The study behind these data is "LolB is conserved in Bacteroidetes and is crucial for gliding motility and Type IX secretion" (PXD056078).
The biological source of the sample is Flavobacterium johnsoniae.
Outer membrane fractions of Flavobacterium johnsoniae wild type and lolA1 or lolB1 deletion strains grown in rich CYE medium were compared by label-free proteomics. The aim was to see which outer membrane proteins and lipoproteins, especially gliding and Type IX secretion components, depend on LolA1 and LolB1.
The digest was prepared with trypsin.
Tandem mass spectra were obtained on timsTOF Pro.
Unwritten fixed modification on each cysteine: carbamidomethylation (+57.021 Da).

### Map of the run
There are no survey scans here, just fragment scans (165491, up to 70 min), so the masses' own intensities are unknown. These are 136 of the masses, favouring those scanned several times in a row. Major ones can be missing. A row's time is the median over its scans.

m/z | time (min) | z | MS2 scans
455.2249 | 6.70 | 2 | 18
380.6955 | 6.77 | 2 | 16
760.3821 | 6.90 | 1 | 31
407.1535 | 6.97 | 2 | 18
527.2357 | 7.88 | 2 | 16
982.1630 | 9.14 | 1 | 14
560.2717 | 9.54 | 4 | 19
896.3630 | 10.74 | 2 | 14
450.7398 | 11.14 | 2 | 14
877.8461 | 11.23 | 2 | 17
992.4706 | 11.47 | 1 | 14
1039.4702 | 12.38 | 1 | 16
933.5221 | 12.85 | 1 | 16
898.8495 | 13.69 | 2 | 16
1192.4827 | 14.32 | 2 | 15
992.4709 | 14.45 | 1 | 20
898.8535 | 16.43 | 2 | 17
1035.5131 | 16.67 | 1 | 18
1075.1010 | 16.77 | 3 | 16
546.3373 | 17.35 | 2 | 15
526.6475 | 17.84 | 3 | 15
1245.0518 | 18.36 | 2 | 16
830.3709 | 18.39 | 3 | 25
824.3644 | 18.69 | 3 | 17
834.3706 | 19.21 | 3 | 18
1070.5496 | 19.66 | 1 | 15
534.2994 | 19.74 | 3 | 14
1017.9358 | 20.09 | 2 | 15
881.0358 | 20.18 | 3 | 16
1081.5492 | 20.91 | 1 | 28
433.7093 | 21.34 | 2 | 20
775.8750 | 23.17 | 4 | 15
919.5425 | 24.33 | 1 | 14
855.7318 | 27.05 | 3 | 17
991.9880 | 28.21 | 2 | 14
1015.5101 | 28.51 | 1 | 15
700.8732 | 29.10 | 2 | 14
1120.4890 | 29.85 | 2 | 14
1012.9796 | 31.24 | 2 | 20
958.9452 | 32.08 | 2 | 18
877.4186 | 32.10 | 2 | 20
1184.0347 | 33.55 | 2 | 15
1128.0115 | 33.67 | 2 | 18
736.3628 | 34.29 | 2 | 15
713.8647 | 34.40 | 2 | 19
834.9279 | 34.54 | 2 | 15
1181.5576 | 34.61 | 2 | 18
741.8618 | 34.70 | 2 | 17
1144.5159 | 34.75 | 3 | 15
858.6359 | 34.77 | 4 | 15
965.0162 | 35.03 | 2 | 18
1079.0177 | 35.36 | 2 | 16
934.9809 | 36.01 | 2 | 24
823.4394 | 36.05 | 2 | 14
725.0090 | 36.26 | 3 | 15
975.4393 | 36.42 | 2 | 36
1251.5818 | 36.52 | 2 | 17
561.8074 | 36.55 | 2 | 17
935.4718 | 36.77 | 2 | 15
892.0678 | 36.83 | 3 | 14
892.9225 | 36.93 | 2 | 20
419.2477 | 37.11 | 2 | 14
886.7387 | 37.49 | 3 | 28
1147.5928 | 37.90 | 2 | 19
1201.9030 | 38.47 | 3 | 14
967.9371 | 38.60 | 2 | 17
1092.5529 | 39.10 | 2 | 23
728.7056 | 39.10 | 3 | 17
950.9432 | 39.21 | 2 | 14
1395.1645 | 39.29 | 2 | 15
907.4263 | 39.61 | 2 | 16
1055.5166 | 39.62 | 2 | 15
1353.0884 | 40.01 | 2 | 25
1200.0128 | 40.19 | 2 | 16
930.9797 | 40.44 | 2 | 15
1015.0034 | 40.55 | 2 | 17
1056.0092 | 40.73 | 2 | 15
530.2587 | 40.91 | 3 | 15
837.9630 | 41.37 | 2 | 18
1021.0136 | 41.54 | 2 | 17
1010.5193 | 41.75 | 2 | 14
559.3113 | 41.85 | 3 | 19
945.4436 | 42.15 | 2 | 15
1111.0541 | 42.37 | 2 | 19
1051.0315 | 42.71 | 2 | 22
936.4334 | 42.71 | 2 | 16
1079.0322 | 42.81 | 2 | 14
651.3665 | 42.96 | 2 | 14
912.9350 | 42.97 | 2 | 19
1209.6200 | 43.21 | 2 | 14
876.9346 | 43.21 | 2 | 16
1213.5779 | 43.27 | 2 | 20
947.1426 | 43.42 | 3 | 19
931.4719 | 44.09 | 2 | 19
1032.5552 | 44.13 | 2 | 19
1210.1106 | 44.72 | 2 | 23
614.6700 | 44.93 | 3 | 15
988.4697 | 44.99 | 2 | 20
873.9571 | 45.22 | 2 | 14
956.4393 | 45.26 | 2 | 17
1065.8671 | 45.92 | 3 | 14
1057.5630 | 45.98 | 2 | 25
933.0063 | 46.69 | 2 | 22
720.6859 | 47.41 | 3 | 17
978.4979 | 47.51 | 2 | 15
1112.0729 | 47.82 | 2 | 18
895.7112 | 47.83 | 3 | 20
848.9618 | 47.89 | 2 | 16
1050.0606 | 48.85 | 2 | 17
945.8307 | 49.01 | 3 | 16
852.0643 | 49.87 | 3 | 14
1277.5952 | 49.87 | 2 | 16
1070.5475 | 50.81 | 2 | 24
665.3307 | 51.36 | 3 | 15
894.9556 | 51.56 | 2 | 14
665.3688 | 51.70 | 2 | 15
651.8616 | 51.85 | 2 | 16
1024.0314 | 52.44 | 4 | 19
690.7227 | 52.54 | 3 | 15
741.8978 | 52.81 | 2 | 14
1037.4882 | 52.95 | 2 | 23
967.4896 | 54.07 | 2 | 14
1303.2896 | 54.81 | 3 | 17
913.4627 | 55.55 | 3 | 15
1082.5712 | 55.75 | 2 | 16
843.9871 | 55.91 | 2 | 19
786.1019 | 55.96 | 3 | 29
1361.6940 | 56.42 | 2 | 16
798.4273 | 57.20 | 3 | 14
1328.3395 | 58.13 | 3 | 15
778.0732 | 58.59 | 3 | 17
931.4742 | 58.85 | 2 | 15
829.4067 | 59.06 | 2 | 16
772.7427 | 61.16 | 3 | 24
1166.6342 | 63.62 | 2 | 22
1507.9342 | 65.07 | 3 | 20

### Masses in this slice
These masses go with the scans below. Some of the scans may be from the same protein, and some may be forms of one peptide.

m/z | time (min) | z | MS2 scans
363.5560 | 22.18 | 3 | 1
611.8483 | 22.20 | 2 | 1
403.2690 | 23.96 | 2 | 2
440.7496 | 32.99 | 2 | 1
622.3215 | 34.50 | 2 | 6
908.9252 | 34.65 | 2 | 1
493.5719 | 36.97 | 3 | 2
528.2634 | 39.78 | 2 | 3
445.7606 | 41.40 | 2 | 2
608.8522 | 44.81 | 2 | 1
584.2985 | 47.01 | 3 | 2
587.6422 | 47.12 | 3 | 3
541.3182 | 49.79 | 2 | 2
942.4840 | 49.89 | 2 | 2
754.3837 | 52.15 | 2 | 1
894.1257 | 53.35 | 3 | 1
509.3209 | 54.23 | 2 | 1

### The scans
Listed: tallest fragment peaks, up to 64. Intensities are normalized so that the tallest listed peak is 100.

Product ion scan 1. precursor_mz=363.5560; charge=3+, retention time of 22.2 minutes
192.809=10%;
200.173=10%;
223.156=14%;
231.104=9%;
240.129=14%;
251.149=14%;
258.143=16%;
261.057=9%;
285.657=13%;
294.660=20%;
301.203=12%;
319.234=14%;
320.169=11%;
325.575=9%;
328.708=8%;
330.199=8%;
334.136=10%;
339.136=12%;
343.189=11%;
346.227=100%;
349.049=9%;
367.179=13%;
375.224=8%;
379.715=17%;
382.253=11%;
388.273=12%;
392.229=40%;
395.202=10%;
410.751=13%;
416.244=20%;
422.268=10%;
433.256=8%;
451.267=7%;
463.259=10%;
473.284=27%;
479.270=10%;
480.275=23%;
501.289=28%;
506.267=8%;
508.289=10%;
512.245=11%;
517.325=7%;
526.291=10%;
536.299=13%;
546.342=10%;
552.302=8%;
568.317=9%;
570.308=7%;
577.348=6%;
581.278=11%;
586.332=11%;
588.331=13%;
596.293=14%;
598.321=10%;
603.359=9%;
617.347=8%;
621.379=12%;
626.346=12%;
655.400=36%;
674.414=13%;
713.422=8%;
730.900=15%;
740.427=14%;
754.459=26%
Putative IDs: {"HILHSLGIAK": "strong, 85%", "something unlisted": "very weak, 15%"}
From: Ribosomal RNA small subunit methyltransferase G (rsmG, A5FJ42)
Ion assignments:
a2: 223.156
b2: 251.149
int. SLG: 258.143
b5-H2O^2: 285.657
b3-H2O: 346.227
b7^2: 379.715
int. HSLG: 395.202
y8-H2O^2: 410.751
int. ILHS: 451.267
b4: 501.289
b5-H2O: 570.308
b5: 588.331
b7-H2O: 740.427

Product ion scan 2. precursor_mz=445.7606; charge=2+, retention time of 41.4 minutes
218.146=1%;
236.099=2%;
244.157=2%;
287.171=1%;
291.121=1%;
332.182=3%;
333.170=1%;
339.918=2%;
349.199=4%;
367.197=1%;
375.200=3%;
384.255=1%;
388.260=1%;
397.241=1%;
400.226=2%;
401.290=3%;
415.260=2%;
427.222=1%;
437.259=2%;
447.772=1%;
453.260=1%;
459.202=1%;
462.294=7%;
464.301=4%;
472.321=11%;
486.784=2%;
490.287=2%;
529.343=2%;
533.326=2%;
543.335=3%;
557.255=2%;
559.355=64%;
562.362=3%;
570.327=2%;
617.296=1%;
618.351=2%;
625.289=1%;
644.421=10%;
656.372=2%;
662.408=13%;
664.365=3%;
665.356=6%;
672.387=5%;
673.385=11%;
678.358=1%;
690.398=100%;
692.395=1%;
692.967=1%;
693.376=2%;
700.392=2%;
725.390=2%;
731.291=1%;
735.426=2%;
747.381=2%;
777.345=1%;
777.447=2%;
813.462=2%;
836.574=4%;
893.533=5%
Putative IDs: {"SLMSAILR": "very strong, 99%"}
From: Beta-carotene 15,15'-monooxygenase (SAMN05444388_105143, A0A1M5NVV2)
Ion assignments:
y3-NH3: 384.255
y3: 401.290
y4: 472.321
y5: 559.355
y6-H2O: 672.387
y6: 690.398

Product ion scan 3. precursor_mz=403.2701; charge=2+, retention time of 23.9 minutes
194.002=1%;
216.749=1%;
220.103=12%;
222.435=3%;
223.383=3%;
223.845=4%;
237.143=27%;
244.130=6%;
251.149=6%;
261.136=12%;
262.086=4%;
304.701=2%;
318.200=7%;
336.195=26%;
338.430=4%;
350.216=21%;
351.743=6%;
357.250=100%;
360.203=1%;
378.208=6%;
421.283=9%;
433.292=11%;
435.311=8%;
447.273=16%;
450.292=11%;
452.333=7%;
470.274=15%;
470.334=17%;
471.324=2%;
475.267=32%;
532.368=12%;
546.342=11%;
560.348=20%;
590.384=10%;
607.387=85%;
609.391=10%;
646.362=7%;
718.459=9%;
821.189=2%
Putative IDs: {"VVHLPLK": "strong, 95%"}
From: Ribosomal RNA small subunit methyltransferase G (rsmG, A5FJ42)
Ion assignments:
int. VHL: 350.216
y3: 357.250
int. VHLP: 447.273
y4: 470.334
b5: 546.342
y5: 607.387

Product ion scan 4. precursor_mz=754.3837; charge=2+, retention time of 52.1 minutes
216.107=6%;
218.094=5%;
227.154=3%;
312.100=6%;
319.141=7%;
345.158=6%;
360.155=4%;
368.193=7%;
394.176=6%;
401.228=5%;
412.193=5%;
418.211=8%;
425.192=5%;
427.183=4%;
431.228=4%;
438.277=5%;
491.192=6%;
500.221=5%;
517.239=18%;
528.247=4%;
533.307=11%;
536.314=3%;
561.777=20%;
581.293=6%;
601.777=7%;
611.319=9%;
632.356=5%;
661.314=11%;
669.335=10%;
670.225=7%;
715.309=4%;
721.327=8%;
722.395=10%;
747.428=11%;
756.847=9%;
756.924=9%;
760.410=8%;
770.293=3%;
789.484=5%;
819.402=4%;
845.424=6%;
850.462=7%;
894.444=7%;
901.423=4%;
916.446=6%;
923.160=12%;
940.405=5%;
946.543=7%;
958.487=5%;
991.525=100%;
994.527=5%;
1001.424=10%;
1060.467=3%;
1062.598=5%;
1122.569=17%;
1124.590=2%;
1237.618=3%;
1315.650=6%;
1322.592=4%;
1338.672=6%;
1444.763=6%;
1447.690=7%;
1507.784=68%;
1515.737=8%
Putative IDs: {"AVTNMPDFVSWIK": "strong, 90%"}
From: Ribosomal RNA small subunit methyltransferase G (rsmG, A5FJ42)
Ion assignments:
int. PDF: 360.155
b4-H2O: 368.193
int. MPDF: 491.192
b5-NH3: 500.221
b5: 517.239
y4: 533.307
y9^2: 561.777
y11^2: 669.335
y8: 991.525
y9: 1122.569

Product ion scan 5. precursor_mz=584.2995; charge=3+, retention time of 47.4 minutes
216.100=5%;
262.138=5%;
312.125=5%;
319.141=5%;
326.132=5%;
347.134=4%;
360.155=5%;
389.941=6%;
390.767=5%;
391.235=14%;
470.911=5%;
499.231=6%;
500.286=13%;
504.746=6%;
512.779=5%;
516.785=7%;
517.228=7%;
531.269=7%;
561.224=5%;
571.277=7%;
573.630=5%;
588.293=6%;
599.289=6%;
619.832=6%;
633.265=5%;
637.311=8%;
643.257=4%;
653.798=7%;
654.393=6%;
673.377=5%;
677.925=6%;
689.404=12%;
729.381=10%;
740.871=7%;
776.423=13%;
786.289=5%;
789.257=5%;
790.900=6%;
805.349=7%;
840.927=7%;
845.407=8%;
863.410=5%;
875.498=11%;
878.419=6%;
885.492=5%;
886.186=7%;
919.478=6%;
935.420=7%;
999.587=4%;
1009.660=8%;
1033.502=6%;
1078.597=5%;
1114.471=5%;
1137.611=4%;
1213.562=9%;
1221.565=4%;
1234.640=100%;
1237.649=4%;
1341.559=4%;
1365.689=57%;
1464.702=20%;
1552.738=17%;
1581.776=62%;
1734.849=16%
Relative to scan 4, this peptide measures about 243.12 Da heavier. Moved by the same mass, divided by the ion's charge: that scan's y4 to 776.423 (y6 here), y8 to 1234.640 (y10 here), y9 to 1365.689 (y11 here), y11^2 to 790.900 (y13^2 here).
Putative IDs: {"AVTNMPDFVSWIKDK": "very strong, 99%"}
From: Ribosomal RNA small subunit methyltransferase G (rsmG, A5FJ42)
Ion assignments:
y2: 262.138
int. PDF: 360.155
b5-H2O: 499.231
y5: 689.404
y6: 776.423
y13^2: 790.900
y7: 875.498
y9: 1137.611
y10: 1234.640
y11: 1365.689

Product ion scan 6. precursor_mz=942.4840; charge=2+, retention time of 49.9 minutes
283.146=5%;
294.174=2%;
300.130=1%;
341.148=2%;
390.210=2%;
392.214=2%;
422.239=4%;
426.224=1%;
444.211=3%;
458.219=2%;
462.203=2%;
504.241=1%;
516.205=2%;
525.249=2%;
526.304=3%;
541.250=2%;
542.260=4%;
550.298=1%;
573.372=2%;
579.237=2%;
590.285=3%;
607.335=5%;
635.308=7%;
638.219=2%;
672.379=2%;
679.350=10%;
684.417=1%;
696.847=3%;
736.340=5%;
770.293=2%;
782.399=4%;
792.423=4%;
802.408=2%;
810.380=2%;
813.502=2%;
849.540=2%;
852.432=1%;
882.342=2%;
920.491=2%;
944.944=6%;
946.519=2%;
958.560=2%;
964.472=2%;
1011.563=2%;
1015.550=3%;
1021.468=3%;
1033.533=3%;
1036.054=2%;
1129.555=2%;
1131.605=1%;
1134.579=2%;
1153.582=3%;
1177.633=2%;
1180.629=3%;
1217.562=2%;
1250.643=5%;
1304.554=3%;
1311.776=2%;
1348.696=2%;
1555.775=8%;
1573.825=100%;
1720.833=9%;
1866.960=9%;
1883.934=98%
Putative IDs: {"YFPNLTDLQIEQFQK": "very strong, 99%"}
From: Ribosomal RNA small subunit methyltransferase G (rsmG, A5FJ42)
Ion assignments:
a2: 283.146
y3: 422.239
int. NLTD: 444.211
y4: 550.298
b5: 635.308
y5: 679.350
y6: 792.423
y14-NH3^2: 852.432
y7: 920.491
b8: 964.472
y8-H2O: 1015.550
y13: 1573.825
b14-NH3: 1720.833

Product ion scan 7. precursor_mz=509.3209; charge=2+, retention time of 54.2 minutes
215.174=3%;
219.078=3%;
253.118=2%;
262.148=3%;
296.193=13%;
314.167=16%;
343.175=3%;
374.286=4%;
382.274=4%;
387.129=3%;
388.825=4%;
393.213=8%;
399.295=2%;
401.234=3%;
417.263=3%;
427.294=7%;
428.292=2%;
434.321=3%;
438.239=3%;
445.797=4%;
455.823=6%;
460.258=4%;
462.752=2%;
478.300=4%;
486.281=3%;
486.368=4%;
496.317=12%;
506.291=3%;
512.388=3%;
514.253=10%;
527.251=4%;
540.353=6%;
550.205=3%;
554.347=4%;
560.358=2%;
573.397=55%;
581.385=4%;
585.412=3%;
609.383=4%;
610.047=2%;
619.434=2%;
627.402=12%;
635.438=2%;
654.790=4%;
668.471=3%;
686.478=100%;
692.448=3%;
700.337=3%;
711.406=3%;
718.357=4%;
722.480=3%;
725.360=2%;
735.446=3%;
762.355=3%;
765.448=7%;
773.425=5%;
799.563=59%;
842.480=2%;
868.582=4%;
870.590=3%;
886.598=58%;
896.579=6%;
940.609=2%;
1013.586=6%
Putative IDs: {"MSIISLIIK": "very strong, 99%"}
From: ABC-type Na+ efflux pump permease component-like protein (Fjoh_5048, A5F9S1)
Ion assignments:
b2: 219.078
int. IISL: 427.294
y4: 486.368
y5: 573.397
y6-H2O: 668.471
y6: 686.478
y7: 799.563
y8-H2O: 868.582
y8: 886.598

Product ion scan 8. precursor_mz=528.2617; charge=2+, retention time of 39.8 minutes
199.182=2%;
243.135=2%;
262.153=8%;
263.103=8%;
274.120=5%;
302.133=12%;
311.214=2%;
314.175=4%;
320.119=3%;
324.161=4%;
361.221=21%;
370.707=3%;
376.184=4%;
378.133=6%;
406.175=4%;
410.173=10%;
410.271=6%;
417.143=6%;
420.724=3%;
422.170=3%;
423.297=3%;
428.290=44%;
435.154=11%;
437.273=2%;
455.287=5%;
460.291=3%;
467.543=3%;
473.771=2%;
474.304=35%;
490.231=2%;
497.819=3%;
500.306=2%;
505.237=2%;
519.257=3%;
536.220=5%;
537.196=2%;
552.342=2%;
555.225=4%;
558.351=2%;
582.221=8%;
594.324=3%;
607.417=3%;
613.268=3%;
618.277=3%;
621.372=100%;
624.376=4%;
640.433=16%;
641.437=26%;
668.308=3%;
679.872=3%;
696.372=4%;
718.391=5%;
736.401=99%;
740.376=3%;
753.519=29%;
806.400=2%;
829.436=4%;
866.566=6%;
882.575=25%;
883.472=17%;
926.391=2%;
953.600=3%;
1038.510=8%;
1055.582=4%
Putative IDs: {"GDFDFIVSR": "very strong, 99%"}
From: Ribosomal RNA small subunit methyltransferase G (rsmG, A5FJ42)
Ion assignments:
y2: 262.153
int. DF: 263.103
b3: 320.119
y3: 361.221
int. DFD: 378.133
int. FDF: 410.173
b4-H2O: 417.143
b4: 435.154
y4: 474.304
parent-H2O^2: 519.257
b5: 582.221
y5: 621.372
y6-H2O: 718.391
y6: 736.401
y7: 883.472

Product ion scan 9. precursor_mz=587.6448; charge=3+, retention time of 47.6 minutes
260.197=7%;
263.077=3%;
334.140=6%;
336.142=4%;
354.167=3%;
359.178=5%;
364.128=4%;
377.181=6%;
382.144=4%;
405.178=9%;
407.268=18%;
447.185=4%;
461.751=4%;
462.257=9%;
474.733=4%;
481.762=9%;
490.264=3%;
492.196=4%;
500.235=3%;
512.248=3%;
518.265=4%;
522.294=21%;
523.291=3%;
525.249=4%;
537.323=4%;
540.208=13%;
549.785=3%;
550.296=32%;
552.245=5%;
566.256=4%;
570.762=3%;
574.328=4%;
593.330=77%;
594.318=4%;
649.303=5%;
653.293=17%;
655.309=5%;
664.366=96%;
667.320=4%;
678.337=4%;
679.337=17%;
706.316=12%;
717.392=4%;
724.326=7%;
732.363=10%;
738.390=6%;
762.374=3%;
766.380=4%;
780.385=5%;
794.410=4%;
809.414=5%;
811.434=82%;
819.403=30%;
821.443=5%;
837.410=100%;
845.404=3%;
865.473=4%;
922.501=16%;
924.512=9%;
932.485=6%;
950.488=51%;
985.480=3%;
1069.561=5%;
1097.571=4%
Putative IDs: {"IAIHDETGLFAADFLK": "very strong, 99%"}
From: ABC-type Na+ efflux pump permease component-like protein (Fjoh_5048, A5F9S1)
Ion assignments:
y2: 260.197
int. ADF: 334.140
int. FAAD: 405.178
y3: 407.268
y4: 522.294
b5: 550.296
y5: 593.330
y12-NH3^2: 655.309
y6: 664.366
b6: 679.337
y13^2: 732.363
b7-H2O: 762.374
b7: 780.385
y7-NH3: 794.410
a8: 809.414
y7: 811.434
b8-H2O: 819.403
b8: 837.410
a9: 922.501
y8: 924.512
b9-H2O: 932.485
b9: 950.488
a10: 1069.561
b10: 1097.571

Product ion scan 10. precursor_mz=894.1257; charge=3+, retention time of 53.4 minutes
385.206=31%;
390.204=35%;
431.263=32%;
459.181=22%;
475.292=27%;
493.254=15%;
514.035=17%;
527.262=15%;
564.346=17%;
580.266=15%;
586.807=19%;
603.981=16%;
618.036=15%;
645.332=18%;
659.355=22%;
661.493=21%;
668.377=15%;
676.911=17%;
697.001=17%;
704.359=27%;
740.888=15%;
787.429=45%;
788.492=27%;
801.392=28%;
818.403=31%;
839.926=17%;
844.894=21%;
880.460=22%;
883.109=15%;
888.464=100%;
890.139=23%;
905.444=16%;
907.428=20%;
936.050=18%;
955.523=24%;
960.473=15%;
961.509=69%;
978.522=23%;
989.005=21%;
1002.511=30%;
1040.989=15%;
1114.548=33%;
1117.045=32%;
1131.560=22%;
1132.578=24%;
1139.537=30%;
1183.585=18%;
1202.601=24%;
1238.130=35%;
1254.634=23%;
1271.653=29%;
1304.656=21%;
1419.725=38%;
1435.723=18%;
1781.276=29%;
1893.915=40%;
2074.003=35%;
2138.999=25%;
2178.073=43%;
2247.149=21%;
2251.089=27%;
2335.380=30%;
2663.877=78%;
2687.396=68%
Putative IDs: {"IEFISNNSPSISFIENTQDIIGNK": "very strong, 99%"}
From: ABC-type Na+ efflux pump permease component-like protein (Fjoh_5048, A5F9S1)
Ion assignments:
int. SPSI: 385.206
b3: 390.204
y4: 431.263
int. NTQD: 459.181
y9-NH3^2: 493.254
b6: 704.359
y7: 787.429
b7-NH3: 801.392
b7: 818.403
y15^2: 839.926
y8: 888.464
b8: 905.444
y18^2: 989.005
y9: 1002.511
y10-NH3: 1114.548
y10: 1131.560
b11: 1202.601
b17: 1893.915
y19-NH3: 2074.003
y20: 2178.073

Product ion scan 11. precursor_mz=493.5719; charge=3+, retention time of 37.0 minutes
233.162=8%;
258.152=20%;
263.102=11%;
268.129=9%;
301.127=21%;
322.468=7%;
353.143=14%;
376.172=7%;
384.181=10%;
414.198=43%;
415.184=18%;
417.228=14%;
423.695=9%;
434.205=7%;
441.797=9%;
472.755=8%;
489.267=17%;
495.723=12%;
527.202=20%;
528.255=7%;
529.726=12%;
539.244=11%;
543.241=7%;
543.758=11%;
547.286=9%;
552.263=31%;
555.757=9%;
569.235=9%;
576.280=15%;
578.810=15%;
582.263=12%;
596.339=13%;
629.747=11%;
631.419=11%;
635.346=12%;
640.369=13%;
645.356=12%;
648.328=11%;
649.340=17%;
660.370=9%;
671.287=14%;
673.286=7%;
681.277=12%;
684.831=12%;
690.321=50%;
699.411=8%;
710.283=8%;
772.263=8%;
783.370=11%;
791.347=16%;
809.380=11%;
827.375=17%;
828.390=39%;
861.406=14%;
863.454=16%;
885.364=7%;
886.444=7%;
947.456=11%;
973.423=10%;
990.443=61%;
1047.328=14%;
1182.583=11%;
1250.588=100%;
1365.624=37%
Putative IDs: {"LDFLYHNWNEK": "very strong, 99%"}
From: Ribosomal RNA small subunit methyltransferase G (rsmG, A5FJ42)
Ion assignments:
int. DF: 263.102
int. YH: 301.127
y6^2: 414.198
b4: 489.267
y7^2: 495.723
int. LYHN: 528.255
y8-NH3^2: 543.758
y8^2: 552.263
y4: 576.280
y5-NH3: 673.286
y5: 690.321
y6-H2O: 809.380
y6: 827.375
y7-NH3: 973.423
y7: 990.443
y9: 1250.588
y10: 1365.624

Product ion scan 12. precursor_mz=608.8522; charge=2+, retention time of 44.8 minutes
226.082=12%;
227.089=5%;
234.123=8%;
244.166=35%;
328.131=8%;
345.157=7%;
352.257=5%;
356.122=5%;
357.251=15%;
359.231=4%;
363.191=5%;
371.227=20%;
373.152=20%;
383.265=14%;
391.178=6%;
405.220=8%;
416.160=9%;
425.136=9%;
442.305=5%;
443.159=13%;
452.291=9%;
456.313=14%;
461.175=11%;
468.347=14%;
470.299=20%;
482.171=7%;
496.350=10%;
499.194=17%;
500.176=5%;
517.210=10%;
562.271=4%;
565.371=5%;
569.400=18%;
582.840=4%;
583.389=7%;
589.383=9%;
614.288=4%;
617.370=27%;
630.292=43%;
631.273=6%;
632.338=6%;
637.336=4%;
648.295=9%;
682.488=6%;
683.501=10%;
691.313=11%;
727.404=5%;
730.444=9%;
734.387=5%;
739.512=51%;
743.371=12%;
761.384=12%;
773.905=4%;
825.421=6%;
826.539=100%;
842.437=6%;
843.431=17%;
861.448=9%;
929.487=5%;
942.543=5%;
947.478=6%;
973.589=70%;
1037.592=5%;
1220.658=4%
Putative IDs: {"ENFSGLIVIPK": "very strong, 99%"}
From: ABC-type Na+ efflux pump permease component-like protein (Fjoh_5048, A5F9S1)
Ion assignments:
b2-H2O: 226.082
y2: 244.166
y3: 357.251
int. SGLI: 371.227
b3-H2O: 373.152
int. GLIV: 383.265
y4: 456.313
b4-NH3: 461.175
b5-H2O: 517.210
y5: 569.400
b6-H2O: 630.292
b6-NH3: 631.273
b6: 648.295
y6: 682.488
y7: 739.512
b7-H2O: 743.371
b7: 761.384
y8: 826.539
b8-H2O: 842.437
b8-NH3: 843.431
y9: 973.589

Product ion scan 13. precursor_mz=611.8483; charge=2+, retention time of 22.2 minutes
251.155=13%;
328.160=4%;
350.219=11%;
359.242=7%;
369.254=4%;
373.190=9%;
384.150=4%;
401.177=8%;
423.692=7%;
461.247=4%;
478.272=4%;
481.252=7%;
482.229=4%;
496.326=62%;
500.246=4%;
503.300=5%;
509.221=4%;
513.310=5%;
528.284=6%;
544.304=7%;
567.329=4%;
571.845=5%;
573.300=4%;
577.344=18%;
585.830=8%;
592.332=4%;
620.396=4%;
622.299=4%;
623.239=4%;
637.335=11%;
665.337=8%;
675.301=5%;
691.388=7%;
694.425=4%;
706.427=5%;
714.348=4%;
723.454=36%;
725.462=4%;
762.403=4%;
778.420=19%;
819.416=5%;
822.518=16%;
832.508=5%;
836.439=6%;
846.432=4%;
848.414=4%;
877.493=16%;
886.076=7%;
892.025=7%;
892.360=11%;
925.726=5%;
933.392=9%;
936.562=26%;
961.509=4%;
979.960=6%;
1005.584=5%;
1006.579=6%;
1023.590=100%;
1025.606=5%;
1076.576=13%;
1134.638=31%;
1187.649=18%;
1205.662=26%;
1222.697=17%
Putative IDs: {"AQSNVNIHLVK": "very strong, 99%"}
From: ABC-type Na+ efflux pump permease component-like protein (Fjoh_5048, A5F9S1)
Ion assignments:
int. NVN: 328.160
int. HLV: 350.219
b4-NH3: 384.150
b4: 401.177
b5-H2O: 482.229
y4: 496.326
b5: 500.246
y9-H2O^2: 503.300
y10-H2O^2: 567.329
y6-NH3: 706.427
y6: 723.454
y7: 822.518
b8-H2O: 846.432
y8: 936.562
y9-H2O: 1005.584
y9-NH3: 1006.579
y9: 1023.590
b10: 1076.576
y10-NH3: 1134.638

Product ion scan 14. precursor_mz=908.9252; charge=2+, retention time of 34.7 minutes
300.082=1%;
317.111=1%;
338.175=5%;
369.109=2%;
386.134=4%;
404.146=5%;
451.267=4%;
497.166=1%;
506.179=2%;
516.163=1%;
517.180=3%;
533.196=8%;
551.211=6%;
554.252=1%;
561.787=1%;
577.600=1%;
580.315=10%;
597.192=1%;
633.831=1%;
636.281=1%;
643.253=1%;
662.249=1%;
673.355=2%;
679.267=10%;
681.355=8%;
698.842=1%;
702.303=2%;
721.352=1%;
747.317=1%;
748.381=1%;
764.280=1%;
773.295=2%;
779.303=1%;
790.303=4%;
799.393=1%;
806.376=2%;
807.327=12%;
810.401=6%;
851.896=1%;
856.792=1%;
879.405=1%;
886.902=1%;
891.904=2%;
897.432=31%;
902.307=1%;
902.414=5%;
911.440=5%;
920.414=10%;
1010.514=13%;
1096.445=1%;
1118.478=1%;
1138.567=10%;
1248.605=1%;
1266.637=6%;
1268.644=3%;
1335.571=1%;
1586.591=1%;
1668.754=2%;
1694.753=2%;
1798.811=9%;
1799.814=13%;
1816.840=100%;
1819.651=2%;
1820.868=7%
Putative IDs: {"NSDSFQQISETEIYR": "very strong, 99%"}
From: Beta-carotene 15,15'-monooxygenase (SAMN05444388_105143, A0A1M5NVV2)
Ion assignments:
b3-NH3: 300.082
b3: 317.111
b4-H2O: 386.134
b4: 404.146
y3: 451.267
b5-H2O: 533.196
b5: 551.211
y4: 580.315
y10^2: 633.831
b6-NH3: 662.249
b6: 679.267
y5: 681.355
y11-NH3^2: 698.842
b7-NH3: 790.303
y13-H2O^2: 799.393
b7: 807.327
y6: 810.401
y14^2: 851.896
y7-H2O: 879.405
y7: 897.432
b8-H2O: 902.414
b8: 920.414
y8: 1010.514
b10-H2O: 1118.478
y9: 1138.567
y10-H2O: 1248.605
y10: 1266.637
parent: 1816.840

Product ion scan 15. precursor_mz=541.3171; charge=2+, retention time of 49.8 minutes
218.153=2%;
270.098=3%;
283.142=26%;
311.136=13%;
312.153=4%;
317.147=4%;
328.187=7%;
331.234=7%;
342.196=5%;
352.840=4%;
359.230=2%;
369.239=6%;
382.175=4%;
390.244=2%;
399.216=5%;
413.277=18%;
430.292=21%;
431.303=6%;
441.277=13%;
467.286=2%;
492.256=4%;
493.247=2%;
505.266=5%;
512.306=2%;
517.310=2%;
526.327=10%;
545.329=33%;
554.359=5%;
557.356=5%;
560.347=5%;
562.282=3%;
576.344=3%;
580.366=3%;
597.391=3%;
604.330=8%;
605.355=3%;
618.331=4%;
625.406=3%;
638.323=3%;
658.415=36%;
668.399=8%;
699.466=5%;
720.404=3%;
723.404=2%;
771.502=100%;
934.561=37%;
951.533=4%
Putative IDs: {"FYLIDVIAK": "very strong, 99%"}
From: Ribosomal RNA small subunit methyltransferase G (rsmG, A5FJ42)
Ion assignments:
y2: 218.153
a2: 283.142
b2: 311.136
int. IDV: 328.187
y3: 331.234
y4-NH3: 413.277
int. YLID: 505.266
y5: 545.329
y6: 658.415
y7: 771.502
y8: 934.561

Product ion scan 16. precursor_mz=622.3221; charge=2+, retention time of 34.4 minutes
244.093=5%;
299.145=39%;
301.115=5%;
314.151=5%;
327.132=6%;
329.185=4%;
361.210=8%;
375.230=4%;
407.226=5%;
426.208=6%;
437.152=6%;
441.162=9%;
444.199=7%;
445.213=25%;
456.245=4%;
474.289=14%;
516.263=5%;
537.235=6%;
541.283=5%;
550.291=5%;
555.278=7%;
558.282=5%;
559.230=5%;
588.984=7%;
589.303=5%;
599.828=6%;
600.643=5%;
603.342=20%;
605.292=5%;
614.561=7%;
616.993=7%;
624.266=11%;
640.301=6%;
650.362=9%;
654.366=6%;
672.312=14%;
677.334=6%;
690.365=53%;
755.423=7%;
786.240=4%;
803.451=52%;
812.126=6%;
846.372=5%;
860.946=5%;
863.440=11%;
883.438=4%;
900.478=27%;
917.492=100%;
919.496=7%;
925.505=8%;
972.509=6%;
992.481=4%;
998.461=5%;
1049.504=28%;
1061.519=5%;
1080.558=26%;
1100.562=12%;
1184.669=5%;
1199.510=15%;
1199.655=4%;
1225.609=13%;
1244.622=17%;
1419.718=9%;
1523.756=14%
Putative IDs: {"YYNLSEIDVK": "strong, 90%"}
From: ABC-type Na+ efflux pump permease component-like protein (Fjoh_5048, A5F9S1)
Ion assignments:
a2: 299.145
b2: 327.132
y3: 361.210
y4: 474.289
b4-NH3: 537.235
y5: 603.342
b5-NH3: 624.266
y6: 690.365
y7: 803.451
y8-NH3: 900.478
y8: 917.492
b8: 998.461
y9: 1080.558

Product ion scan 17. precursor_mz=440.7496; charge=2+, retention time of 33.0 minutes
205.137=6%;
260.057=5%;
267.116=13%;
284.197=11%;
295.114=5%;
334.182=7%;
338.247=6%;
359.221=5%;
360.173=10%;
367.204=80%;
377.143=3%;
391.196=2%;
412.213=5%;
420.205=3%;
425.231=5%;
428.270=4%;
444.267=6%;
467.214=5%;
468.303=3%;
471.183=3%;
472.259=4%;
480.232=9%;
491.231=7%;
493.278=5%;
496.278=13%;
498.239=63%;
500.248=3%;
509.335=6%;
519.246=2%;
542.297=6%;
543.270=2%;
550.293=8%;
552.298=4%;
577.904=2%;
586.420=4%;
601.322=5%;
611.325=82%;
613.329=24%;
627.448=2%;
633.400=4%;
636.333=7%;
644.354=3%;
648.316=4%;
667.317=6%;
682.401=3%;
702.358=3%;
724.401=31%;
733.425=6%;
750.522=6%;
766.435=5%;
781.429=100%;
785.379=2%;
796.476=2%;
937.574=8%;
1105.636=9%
Putative IDs: {"VGILMYGK": "very strong, 99%"}
From: ABC-type Na+ efflux pump permease component-like protein (Fjoh_5048, A5F9S1)
Ion assignments:
int. MY-CO: 267.116
int. GIL: 284.197
int. MY: 295.114
y3: 367.204
y4-H2O: 480.232
y4: 498.239
y5: 611.325
y6: 724.401
y7: 781.429

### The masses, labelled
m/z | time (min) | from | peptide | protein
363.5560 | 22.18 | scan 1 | HILHSLGIAK | rsmG
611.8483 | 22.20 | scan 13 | AQSNVNIHLVK | ABC-type Na+ efflux pump permease component-like protein (A5F9S1)
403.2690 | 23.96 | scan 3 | VVHLPLK | rsmG
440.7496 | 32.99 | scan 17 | VGILMYGK | ABC-type Na+ efflux pump permease component-like protein (A5F9S1)
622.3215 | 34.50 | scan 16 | YYNLSEIDVK | ABC-type Na+ efflux pump permease component-like protein (A5F9S1)
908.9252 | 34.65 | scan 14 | NSDSFQQISETEIYR | Beta-carotene 15,15'-monooxygenase (A0A1M5NVV2)
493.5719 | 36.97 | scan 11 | LDFLYHNWNEK | rsmG
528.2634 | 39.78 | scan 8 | GDFDFIVSR | rsmG
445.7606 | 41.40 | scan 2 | SLMSAILR | Beta-carotene 15,15'-monooxygenase (A0A1M5NVV2)
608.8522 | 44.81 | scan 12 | ENFSGLIVIPK | ABC-type Na+ efflux pump permease component-like protein (A5F9S1)
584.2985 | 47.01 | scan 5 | AVTNMPDFVSWIKDK | rsmG
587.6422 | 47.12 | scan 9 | IAIHDETGLFAADFLK | ABC-type Na+ efflux pump permease component-like protein (A5F9S1)
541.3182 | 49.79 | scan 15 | FYLIDVIAK | rsmG
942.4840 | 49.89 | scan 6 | YFPNLTDLQIEQFQK | rsmG
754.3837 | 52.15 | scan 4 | AVTNMPDFVSWIK | rsmG
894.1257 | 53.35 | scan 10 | IEFISNNSPSISFIENTQDIIGNK | ABC-type Na+ efflux pump permease component-like protein (A5F9S1)
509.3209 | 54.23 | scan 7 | MSIISLIIK | ABC-type Na+ efflux pump permease component-like protein (A5F9S1)

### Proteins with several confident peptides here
- Scans 1, 3, 4, 5, 6, 8, 11 and 15: 8 peptides of Ribosomal RNA small subunit methyltransferase G (rsmG, A5FJ42). These scans cover residues 7-32, 48-57, 90-98, 127-150 and 200-206 of its 209 residues.
- Scans 2 and 14: 2 peptides of Beta-carotene 15,15'-monooxygenase (SAMN05444388_105143, A0A1M5NVV2). These scans cover residues 14-28 and 110-117 of its 210 residues.
- Scans 7, 9, 10, 12, 13, 16 and 17: 7 peptides of ABC-type Na+ efflux pump permease component-like protein (Fjoh_5048, A5F9S1). These scans cover residues 1-9, 52-67, 77-86, 95-105, 116-139, 158-168 and 418-425 of its 438 residues.